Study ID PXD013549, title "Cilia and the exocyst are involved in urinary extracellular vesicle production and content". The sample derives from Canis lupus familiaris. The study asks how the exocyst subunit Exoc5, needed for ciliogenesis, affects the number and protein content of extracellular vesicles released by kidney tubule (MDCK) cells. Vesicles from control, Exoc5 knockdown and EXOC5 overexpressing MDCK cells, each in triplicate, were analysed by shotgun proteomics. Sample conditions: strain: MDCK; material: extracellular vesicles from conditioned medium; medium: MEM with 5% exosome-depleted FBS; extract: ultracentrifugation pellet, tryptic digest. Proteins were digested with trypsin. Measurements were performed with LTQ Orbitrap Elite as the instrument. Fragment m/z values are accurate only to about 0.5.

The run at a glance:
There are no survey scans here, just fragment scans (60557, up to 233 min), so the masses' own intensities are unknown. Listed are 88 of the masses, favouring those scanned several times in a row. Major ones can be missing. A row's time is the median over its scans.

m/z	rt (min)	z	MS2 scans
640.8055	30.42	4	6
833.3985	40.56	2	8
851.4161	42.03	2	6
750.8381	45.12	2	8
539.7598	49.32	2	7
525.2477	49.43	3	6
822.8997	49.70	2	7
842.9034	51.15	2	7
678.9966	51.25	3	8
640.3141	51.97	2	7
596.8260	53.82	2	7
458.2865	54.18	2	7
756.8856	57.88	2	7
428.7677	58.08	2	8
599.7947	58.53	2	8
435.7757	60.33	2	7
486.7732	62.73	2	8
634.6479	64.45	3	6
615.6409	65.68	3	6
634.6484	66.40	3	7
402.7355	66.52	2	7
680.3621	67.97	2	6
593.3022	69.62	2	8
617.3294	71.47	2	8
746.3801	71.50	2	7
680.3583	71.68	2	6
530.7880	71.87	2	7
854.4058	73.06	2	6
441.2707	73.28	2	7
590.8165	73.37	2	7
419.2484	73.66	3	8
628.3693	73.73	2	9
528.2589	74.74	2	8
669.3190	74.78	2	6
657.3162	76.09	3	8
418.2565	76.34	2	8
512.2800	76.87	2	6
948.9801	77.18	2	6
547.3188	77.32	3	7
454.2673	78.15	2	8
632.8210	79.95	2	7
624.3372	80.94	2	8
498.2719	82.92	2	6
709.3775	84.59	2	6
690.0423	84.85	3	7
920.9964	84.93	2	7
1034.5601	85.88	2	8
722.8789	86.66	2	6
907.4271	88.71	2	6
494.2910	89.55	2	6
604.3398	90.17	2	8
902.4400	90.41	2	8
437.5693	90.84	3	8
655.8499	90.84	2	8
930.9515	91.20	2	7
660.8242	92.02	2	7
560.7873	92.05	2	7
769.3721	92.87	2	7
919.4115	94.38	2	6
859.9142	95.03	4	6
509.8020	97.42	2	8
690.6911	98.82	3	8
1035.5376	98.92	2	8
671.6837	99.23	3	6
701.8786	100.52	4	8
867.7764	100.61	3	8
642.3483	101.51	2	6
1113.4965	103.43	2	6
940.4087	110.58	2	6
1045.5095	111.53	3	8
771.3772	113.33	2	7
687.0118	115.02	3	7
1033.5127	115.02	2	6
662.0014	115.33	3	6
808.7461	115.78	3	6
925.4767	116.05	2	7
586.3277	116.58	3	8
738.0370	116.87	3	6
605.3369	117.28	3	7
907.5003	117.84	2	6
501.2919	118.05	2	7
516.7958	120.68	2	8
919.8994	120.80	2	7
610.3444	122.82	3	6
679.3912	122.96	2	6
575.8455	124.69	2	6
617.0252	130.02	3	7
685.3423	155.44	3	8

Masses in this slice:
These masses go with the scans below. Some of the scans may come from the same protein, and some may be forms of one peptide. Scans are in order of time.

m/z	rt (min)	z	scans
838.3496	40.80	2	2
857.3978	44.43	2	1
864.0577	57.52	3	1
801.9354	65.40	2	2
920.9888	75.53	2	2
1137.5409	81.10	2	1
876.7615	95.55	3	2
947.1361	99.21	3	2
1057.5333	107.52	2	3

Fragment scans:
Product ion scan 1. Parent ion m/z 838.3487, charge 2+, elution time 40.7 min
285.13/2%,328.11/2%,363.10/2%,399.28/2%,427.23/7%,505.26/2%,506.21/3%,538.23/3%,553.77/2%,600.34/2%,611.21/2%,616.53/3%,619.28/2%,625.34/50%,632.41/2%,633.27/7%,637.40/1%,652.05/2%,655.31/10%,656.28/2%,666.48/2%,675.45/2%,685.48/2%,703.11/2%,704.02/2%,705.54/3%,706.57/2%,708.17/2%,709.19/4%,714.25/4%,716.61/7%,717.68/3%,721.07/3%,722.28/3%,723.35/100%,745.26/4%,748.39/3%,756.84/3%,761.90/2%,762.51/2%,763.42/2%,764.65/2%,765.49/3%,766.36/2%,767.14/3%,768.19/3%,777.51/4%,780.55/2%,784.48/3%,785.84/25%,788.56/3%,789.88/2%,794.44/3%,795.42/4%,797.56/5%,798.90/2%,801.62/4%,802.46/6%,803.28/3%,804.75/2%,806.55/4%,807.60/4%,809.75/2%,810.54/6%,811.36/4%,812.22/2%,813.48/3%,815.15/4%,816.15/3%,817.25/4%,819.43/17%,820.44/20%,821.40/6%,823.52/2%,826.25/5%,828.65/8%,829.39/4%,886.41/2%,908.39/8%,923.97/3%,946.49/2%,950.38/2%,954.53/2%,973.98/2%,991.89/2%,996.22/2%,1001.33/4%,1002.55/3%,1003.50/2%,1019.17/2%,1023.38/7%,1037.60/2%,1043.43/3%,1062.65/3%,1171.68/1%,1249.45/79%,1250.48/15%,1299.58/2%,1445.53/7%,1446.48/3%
Best match: TEPVPEDC[+57.0215]DGAGSEGR
Posterior probability: 0.99
From: A kinase-anchoring proteins AKAP-5 and AKAP-12 calmodulin (CaM)-binding domain-containing protein (A0A8C0MW20)
Fragment annotation: 505.26 [y5], 633.27 [y7], 748.39 [y8], 908.39 [y9], 1023.38 [y10], 1249.45 [y12], 1445.53 [y14], 723.35 [y14^2], 427.23 [b4], 1043.43 [b9], 506.21 [b5-H2O], 399.28 [a4], 625.34 [y12^2 or a6], 829.39 [parent-H2O^2], 1250.48 [y12 iso1], 1446.48 [y14 iso1]

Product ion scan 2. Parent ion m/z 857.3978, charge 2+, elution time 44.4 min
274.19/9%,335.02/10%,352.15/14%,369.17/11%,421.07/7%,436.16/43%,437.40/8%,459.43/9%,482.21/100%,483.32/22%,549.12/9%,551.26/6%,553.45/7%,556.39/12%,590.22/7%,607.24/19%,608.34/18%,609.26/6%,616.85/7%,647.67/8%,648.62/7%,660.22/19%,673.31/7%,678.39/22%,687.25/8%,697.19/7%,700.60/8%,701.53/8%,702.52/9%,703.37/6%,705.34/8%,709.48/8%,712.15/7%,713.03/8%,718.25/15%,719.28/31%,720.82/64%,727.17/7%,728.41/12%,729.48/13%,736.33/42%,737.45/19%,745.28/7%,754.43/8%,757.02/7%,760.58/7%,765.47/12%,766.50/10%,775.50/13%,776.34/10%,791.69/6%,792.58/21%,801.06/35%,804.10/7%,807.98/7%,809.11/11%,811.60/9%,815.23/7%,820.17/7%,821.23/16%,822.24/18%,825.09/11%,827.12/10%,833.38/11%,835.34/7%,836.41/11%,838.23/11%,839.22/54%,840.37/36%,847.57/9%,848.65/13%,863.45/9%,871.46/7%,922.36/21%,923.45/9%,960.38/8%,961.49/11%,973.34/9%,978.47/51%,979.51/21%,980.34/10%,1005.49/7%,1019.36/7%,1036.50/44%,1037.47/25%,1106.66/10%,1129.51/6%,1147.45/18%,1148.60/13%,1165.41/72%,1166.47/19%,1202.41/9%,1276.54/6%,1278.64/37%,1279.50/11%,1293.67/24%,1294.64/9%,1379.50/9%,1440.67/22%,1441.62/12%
Best match: LC[+57.0215]FKENADQGDTSTK
Posterior probability: 0.99
From: CD99 molecule (Xg blood group) (CD99, A0A8P0TIH3)
Fragment annotation: 335.02 [y3], 436.16 [y4], 551.26 [y5], 736.33 [y7], 922.36 [y9], 1036.50 [y10], 1165.41 [y11], 1293.67 [y12], 1440.67 [y13], 720.82 [y13^2], 801.06 [y14^2], 274.19 [b2], 421.07 [b3], 549.12 [b4], 678.39 [b5], 792.58 [b6], 863.45 [b7], 978.47 [b8], 1106.66 [b9], 1278.64 [b11], 1379.50 [b12], 590.22 [y6-H2O], 833.38 [y8-H2O], 1019.36 [y10-NH3], 1276.54 [y12-NH3], 660.22 [b5-H2O], 960.38 [b8-H2O], 961.49 [b8-NH3], 835.34 [a7], 848.65 [parent-H2O^2], 737.45 [y7 iso1], 923.45 [y9 iso1], 979.51 [b8 iso1], 1037.47 [y10 iso1], 1166.47 [y11 iso1], 1279.50 [b11 iso1], 1294.64 [y12 iso1], 1441.62 [y13 iso1]

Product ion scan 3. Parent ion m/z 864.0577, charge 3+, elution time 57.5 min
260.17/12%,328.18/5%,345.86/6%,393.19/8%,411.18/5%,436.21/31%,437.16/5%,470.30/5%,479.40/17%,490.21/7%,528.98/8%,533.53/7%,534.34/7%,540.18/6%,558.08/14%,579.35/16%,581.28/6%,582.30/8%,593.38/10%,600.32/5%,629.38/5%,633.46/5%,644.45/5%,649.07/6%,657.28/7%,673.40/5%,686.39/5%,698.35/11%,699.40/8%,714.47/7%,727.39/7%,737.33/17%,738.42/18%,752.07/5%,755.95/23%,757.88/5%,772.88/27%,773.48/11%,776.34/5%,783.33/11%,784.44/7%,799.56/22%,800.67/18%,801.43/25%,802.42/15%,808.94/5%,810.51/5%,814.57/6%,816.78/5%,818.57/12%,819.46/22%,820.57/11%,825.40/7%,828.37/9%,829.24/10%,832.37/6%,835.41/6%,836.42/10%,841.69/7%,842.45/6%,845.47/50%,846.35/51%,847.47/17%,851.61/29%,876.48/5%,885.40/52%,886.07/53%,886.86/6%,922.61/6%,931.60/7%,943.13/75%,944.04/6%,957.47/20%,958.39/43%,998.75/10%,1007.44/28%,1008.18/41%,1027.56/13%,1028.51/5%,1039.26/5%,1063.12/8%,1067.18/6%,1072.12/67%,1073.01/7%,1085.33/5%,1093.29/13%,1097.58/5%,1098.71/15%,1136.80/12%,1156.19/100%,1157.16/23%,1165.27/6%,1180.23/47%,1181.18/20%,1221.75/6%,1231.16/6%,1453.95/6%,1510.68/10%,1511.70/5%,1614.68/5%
Best match: QTSEEEDGPAAC[+57.0215]QEVPAREEDLK at M+2
Posterior probability: 0.99
From: A kinase-anchoring proteins AKAP-5 and AKAP-12 calmodulin (CaM)-binding domain-containing protein (A0A8C0MW20)
Fragment annotation: 260.17 [y2], 633.46 [y5], 957.47 [y8], 479.40 [y8^2], 528.98 [y9^2], 593.38 [y10^2], 657.28 [y11^2], 737.33 [y12^2], 772.88 [y13^2], 885.40 [y16^2], 943.13 [y17^2], 1007.44 [y18^2], 1072.12 [y19^2], 1136.80 [y20^2], 1180.23 [y21^2], 819.46 [b7], 1165.27 [b21^2], 799.56 [y14-H2O^2], 801.43 [b7-H2O], 1098.71 [b20-H2O^2], 1156.19 [b21-H2O^2], 558.08 [b11^2 or b5-NH3], 802.42 [b7-H2O iso1], 820.57 [b7 iso1]

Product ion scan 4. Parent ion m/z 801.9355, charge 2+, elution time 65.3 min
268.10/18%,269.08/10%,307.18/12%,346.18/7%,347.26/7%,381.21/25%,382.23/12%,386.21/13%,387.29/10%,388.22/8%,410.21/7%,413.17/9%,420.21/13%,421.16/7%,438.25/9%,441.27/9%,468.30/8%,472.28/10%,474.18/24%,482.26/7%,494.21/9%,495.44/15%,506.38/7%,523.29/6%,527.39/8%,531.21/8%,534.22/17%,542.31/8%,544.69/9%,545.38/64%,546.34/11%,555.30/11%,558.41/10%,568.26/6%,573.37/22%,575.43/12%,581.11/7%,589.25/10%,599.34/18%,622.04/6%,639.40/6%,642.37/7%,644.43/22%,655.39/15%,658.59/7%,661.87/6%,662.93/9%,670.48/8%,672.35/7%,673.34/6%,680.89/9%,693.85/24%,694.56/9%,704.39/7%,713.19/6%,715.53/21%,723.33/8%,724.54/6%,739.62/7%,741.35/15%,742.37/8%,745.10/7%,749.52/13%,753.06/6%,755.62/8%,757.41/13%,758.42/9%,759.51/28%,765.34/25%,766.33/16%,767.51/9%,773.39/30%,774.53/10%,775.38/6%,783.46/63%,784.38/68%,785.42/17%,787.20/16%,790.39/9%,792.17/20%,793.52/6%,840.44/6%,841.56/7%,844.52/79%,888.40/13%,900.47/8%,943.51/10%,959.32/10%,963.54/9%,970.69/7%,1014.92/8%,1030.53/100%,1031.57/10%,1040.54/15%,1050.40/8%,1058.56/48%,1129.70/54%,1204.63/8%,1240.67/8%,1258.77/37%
Best match: TDKEVSVEAVPTLSK
Posterior probability: 0.99
From: A kinase-anchoring proteins AKAP-5 and AKAP-12 calmodulin (CaM)-binding domain-containing protein (A0A8C0MW20)
Fragment annotation: 347.26 [y3], 545.38 [y5], 644.43 [y6], 715.53 [y7], 844.52 [y8], 943.51 [y9], 472.28 [y9^2], 1030.53 [y10], 1129.70 [y11], 1258.77 [y12], 474.18 [b4], 573.37 [b5], 759.51 [b7], 888.40 [b8], 1058.56 [b10], 527.39 [y5-H2O], 555.30 [b5-H2O], 642.37 [b6-H2O], 741.35 [b7-H2O], 1040.54 [b10-H2O], 546.34 [y5 iso1], 1031.57 [y10 iso1]

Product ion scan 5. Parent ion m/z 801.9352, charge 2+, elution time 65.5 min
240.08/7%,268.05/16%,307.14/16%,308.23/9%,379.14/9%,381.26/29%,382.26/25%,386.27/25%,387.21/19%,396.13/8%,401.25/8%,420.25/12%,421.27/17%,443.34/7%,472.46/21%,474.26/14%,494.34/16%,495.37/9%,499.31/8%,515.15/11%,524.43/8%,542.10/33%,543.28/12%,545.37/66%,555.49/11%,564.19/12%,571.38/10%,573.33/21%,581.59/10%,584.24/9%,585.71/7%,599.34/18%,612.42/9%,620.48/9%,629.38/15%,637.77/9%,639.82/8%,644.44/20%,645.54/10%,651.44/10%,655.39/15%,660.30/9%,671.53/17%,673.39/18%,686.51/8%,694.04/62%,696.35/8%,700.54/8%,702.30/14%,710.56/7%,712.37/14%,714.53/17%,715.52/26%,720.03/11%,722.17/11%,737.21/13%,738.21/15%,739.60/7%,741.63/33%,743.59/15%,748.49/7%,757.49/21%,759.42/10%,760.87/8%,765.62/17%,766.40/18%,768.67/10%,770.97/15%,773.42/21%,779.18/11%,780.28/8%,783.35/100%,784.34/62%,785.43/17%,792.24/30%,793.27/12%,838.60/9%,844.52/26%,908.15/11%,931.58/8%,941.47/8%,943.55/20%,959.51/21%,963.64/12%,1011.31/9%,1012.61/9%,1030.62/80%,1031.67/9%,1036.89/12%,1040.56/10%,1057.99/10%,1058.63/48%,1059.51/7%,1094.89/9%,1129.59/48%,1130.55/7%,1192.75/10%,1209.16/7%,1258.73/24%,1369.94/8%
The same precursor as scan 4 and at about the same time. Recurring here: that scan's y6, y7, y8, y9, y9^2, y10, y11 and y12.
Best match: TDKEVSVEAVPTLSK
Posterior probability: 0.99
From: A kinase-anchoring proteins AKAP-5 and AKAP-12 calmodulin (CaM)-binding domain-containing protein (A0A8C0MW20)
Fragment annotation: 545.37 [y5], 644.44 [y6], 715.52 [y7], 844.52 [y8], 943.55 [y9], 472.46 [y9^2], 1030.62 [y10], 1129.59 [y11], 1258.73 [y12], 694.04 [y13^2], 474.26 [b4], 573.33 [b5], 660.30 [b6], 759.42 [b7], 959.51 [b9], 1058.63 [b10], 1012.61 [y10-H2O], 941.47 [b9-H2O], 1040.56 [b10-H2O], 931.58 [a9], 645.54 [y6 iso1], 1031.67 [y10 iso1], 1059.51 [b10 iso1], 1130.55 [y11 iso1]

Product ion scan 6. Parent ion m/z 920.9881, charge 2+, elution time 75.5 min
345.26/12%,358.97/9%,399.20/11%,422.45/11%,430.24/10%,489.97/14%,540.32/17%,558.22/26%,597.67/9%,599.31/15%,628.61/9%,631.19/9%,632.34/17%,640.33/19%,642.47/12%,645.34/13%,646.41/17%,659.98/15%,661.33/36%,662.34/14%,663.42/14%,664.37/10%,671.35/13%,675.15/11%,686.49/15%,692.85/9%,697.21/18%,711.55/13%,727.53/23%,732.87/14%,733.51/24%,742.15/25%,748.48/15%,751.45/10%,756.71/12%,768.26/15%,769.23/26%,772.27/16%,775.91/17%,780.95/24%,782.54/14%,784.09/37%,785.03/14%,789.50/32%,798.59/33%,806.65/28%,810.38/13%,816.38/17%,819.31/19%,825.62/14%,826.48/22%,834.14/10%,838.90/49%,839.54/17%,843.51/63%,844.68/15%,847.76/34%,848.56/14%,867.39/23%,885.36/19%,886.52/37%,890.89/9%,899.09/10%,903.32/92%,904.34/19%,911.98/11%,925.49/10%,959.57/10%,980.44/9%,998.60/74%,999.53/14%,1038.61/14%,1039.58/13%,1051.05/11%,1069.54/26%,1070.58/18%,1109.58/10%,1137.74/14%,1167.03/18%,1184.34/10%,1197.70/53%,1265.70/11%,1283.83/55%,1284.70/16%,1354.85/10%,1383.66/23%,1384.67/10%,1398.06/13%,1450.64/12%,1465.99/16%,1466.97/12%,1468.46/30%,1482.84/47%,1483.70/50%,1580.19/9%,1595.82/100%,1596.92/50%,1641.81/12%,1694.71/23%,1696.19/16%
Best match: AQETKPETLAQGEVIVQ
Posterior probability: 0.99
From: A kinase-anchoring proteins AKAP-5 and AKAP-12 calmodulin (CaM)-binding domain-containing protein (A0A8C0MW20)
Fragment annotation: 772.27 [y7], 843.51 [y8], 1283.83 [y12], 1641.81 [y15], 430.24 [b4], 558.22 [b5], 885.36 [b8], 998.60 [b9], 1069.54 [b10], 1197.70 [b11], 1383.66 [b13], 1482.84 [b14], 1595.82 [b15], 798.59 [b15^2], 826.48 [y8-NH3], 1265.70 [y12-H2O], 540.32 [b5-H2O], 867.39 [b8-H2O], 980.44 [b9-H2O], 911.98 [parent-H2O^2], 844.68 [y8 iso1], 999.53 [b9 iso1], 1070.58 [b10 iso1], 1284.70 [y12 iso1], 1384.67 [b13 iso1], 1483.70 [b14 iso1], 1596.92 [b15 iso1]

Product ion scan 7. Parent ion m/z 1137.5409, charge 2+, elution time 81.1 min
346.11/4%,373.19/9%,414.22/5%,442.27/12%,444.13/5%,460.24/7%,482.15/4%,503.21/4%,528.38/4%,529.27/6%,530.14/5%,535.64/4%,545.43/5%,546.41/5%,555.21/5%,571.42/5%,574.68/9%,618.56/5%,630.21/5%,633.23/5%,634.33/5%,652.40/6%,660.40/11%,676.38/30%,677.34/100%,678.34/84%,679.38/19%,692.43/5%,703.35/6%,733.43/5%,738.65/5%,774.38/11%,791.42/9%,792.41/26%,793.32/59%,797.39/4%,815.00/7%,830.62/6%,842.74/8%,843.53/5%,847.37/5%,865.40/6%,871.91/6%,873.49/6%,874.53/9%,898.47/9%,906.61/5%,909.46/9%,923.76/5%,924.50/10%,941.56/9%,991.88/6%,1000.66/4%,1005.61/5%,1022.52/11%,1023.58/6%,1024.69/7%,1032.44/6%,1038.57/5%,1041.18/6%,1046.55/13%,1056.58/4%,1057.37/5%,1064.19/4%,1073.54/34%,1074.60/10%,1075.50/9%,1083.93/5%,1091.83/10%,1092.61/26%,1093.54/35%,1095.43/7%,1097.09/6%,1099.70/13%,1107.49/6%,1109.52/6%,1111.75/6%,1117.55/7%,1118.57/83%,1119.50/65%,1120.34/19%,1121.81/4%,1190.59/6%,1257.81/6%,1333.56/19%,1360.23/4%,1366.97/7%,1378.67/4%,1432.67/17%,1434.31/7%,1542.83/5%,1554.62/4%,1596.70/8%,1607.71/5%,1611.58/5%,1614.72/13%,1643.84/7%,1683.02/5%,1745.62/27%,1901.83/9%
Best match: AVEQTPSEVSEASEAVSEAPEK
Posterior probability: 0.90
From: A kinase-anchoring proteins AKAP-5 and AKAP-12 calmodulin (CaM)-binding domain-containing protein (A0A8C0MW20)
Fragment annotation: 373.19 [y3], 444.13 [y4], 660.40 [y6], 1046.55 [y10], 1117.55 [y11], 1333.56 [y13], 1432.67 [y14], 1745.62 [y17], 873.49 [y17^2], 529.27 [b5], 941.56 [b9], 1614.72 [b16], 1901.83 [b19], 555.21 [y5-H2O], 924.50 [b9-NH3], 1596.70 [b16-H2O]

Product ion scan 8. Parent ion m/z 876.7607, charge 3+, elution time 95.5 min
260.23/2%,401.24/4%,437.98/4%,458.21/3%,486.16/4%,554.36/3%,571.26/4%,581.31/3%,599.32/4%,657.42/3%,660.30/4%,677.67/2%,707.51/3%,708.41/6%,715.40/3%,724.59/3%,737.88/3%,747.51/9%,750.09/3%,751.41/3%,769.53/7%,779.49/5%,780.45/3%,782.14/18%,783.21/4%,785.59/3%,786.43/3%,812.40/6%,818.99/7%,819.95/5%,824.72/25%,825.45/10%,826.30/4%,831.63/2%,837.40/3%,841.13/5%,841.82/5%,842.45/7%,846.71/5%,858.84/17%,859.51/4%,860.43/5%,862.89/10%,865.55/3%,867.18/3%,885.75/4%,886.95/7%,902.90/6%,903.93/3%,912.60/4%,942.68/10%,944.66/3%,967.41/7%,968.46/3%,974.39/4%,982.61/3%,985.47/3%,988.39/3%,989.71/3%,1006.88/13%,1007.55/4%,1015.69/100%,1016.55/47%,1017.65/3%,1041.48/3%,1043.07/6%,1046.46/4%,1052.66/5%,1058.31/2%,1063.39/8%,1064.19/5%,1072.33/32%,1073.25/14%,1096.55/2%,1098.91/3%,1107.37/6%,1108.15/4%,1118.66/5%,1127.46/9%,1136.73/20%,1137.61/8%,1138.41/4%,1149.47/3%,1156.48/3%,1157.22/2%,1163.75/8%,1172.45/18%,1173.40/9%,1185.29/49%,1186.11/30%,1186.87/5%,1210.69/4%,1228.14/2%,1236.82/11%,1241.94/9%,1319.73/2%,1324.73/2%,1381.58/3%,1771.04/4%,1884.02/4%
Best match: GVEAEIPEKVEEAEEDSQRQDLK
Posterior probability: 0.99
From: A kinase-anchoring proteins AKAP-5 and AKAP-12 calmodulin (CaM)-binding domain-containing protein (A0A8C0MW20)
Fragment annotation: 260.23 [y2], 724.59 [y12^2], 1015.69 [y17^2], 1072.33 [y18^2], 1136.73 [y19^2], 1172.45 [y20^2], 782.14 [y20^3], 1236.82 [y21^2], 824.72 [y21^3], 599.32 [b6], 825.45 [b8], 1052.66 [b10], 1381.58 [b13], 985.47 [b18^2], 1185.29 [b21^2], 1241.94 [b22^2], 581.31 [b6-H2O], 1006.88 [y17-H2O^2 or y17-NH3^2], 1063.39 [b19^2 or y18-H2O^2], 1127.46 [b20^2 or y19-H2O^2], 826.30 [b8 iso1]

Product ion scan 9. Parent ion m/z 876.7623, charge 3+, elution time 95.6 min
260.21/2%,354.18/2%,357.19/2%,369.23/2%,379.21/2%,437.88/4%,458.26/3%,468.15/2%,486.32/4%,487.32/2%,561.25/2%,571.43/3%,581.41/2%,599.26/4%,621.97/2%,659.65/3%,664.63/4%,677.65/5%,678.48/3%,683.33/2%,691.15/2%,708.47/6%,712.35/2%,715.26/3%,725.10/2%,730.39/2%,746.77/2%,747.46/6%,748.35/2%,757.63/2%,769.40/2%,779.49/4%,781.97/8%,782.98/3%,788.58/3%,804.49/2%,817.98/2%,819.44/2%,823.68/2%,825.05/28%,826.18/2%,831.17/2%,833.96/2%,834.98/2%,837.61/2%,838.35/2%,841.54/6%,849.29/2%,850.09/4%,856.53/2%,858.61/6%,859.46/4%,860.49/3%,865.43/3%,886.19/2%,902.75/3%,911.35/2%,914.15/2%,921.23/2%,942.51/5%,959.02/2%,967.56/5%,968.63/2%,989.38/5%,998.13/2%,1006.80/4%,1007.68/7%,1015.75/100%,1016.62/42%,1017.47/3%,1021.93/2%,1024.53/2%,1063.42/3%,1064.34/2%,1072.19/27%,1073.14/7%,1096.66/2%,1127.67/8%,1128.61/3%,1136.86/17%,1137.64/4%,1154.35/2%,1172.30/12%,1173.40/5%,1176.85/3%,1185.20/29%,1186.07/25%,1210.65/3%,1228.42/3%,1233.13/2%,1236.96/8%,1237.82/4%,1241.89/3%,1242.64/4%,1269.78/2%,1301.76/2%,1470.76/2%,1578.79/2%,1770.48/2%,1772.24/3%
Same precursor as scan 8 and at about the same time. The peaks in common include that scan's b6, b21^2, y17^2, y18^2, y19^2, y20^2, y20^3 and y21^3.
Best match: GVEAEIPEKVEEAEEDSQRQDLK
Posterior probability: 0.99
From: A kinase-anchoring proteins AKAP-5 and AKAP-12 calmodulin (CaM)-binding domain-containing protein (A0A8C0MW20)
Fragment annotation: 989.38 [y8], 838.35 [y14^2], 1015.75 [y17^2], 1072.19 [y18^2], 1136.86 [y19^2], 1172.30 [y20^2], 781.97 [y20^3], 825.05 [y21^3], 599.26 [b6], 1185.20 [b21^2], 769.40 [y6-H2O], 856.53 [y7-H2O]

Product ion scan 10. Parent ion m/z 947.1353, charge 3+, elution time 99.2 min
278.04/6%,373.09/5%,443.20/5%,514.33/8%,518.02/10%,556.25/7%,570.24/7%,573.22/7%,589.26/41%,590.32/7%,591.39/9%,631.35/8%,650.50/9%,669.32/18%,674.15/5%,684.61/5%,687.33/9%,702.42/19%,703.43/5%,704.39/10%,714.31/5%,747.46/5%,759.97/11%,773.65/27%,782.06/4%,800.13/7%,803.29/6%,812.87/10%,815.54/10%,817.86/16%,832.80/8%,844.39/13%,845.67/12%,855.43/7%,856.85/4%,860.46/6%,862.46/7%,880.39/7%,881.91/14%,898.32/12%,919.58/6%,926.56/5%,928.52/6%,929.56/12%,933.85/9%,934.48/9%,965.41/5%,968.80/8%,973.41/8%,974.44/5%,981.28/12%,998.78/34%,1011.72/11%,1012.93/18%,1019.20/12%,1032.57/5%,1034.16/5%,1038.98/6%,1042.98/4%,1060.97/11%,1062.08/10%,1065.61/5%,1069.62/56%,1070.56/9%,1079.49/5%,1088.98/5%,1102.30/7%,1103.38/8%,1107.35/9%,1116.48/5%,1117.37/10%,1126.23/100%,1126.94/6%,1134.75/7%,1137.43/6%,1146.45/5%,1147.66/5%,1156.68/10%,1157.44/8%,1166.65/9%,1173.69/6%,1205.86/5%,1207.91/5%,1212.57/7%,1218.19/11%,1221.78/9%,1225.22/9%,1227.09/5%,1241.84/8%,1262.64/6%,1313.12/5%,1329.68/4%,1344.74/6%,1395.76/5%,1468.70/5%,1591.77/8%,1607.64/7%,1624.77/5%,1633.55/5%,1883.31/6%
Best match: ITAIEVESSSVHDQQLEEAALPSEEK
Posterior probability: 0.99
From: A kinase-anchoring proteins AKAP-5 and AKAP-12 calmodulin (CaM)-binding domain-containing protein (A0A8C0MW20)
Fragment annotation: 589.26 [y5], 702.42 [y6], 773.65 [y7], 844.39 [y8], 973.41 [y9], 862.46 [y15^2], 1107.35 [y20^2], 1156.68 [y21^2], 1313.12 [y24^2], 1116.48 [b11], 1624.77 [b15], 812.87 [b15^2], 933.85 [b17^2], 998.78 [b18^2], 1069.62 [b20^2], 1126.23 [b21^2], 1218.19 [b23^2], 815.54 [a8], 1060.97 [b20-NH3^2 or b20-H2O^2], 590.32 [y5 iso1], 703.43 [y6 iso1], 974.44 [y9 iso1]

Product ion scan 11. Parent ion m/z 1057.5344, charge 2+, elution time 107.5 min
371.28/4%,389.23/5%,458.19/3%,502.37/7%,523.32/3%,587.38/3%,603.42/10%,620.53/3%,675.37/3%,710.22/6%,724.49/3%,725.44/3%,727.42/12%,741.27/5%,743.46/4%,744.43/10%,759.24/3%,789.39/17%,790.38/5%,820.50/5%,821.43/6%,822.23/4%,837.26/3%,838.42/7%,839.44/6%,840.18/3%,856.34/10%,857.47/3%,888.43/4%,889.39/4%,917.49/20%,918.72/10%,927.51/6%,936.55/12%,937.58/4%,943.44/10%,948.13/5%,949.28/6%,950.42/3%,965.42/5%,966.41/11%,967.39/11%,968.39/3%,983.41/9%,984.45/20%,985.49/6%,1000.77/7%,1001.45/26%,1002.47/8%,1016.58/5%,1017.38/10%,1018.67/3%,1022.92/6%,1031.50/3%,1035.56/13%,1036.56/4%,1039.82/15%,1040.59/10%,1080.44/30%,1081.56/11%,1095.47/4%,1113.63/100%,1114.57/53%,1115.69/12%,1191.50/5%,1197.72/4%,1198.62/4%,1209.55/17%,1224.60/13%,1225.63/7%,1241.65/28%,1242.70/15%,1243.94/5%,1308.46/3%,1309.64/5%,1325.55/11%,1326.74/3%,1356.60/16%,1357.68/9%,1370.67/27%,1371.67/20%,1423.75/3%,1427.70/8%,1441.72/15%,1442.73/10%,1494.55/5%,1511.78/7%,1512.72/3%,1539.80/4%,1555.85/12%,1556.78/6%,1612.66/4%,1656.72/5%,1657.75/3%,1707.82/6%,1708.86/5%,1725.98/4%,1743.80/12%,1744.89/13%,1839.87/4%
Best match: NQQSTNAEQPVQWTLLEK
Posterior probability: 0.99
From: CD99 molecule (Xg blood group) (CD99, A0A8P0TIH3)
Fragment annotation: 389.23 [y3], 502.37 [y4], 603.42 [y5], 789.39 [y6], 917.49 [y7], 1016.58 [y8], 1113.63 [y9], 1241.65 [y10], 1370.67 [y11], 1441.72 [y12], 1555.85 [y13], 1743.80 [y15], 936.55 [y16^2], 458.19 [b4], 744.43 [b7], 1001.45 [b9], 1325.55 [b12], 1511.78 [b13], 1612.66 [b14], 1224.60 [y10-NH3], 1423.75 [y12-H2O], 856.34 [b8-NH3], 983.41 [b9-H2O], 984.45 [b9-NH3], 1080.44 [b10-H2O], 1308.46 [b12-NH3], 1494.55 [b13-NH3], 1707.82 [b15-H2O], 790.38 [y6 iso1], 857.47 [b8-NH3 iso1], 985.49 [b9-NH3 iso1], 1002.47 [b9 iso1], 1081.56 [b10-H2O iso1], 1114.57 [y9 iso1], 1225.63 [y10-NH3 iso1], 1242.70 [y10 iso1], 1326.74 [b12 iso1], 1371.67 [y11 iso1], 1442.73 [y12 iso1], 1512.72 [b13 iso1], 1556.78 [y13 iso1], 1744.89 [y15 iso1]

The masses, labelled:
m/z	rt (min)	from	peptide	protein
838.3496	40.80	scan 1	TEPVPEDC[+57.0215]DGAGSEGR	A kinase-anchoring proteins AKAP-5 and AKAP-12 calmodulin (CaM)-binding domain-containing protein (A0A8C0MW20)
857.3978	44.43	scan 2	LC[+57.0215]FKENADQGDTSTK	CD99
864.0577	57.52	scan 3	QTSEEEDGPAAC[+57.0215]QEVPAREEDLK at M+2	A kinase-anchoring proteins AKAP-5 and AKAP-12 calmodulin (CaM)-binding domain-containing protein (A0A8C0MW20)
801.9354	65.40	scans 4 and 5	TDKEVSVEAVPTLSK	A kinase-anchoring proteins AKAP-5 and AKAP-12 calmodulin (CaM)-binding domain-containing protein (A0A8C0MW20)
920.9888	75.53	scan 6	AQETKPETLAQGEVIVQ	A kinase-anchoring proteins AKAP-5 and AKAP-12 calmodulin (CaM)-binding domain-containing protein (A0A8C0MW20)
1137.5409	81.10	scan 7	AVEQTPSEVSEASEAVSEAPEK	A kinase-anchoring proteins AKAP-5 and AKAP-12 calmodulin (CaM)-binding domain-containing protein (A0A8C0MW20)
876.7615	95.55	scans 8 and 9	GVEAEIPEKVEEAEEDSQRQDLK	A kinase-anchoring proteins AKAP-5 and AKAP-12 calmodulin (CaM)-binding domain-containing protein (A0A8C0MW20)
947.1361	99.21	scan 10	ITAIEVESSSVHDQQLEEAALPSEEK	A kinase-anchoring proteins AKAP-5 and AKAP-12 calmodulin (CaM)-binding domain-containing protein (A0A8C0MW20)
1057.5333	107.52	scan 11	NQQSTNAEQPVQWTLLEK	CD99

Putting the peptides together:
- Scans 1, 3, 4, 5, 6, 7, 8, 9 and 10: 7 peptides of A kinase-anchoring proteins AKAP-5 and AKAP-12 calmodulin (CaM)-binding domain-containing protein (A0A8C0MW20). These scans cover residues 1040-1062, 1073-1089, 1220-1234, 1486-1508, 1595-1642 and 1648-1663 of its 1760 residues.
- Scans 2 and 11: 2 peptides of CD99 molecule (Xg blood group) (CD99, A0A8P0TIH3). These scans cover residues 360-392 of its 392 residues.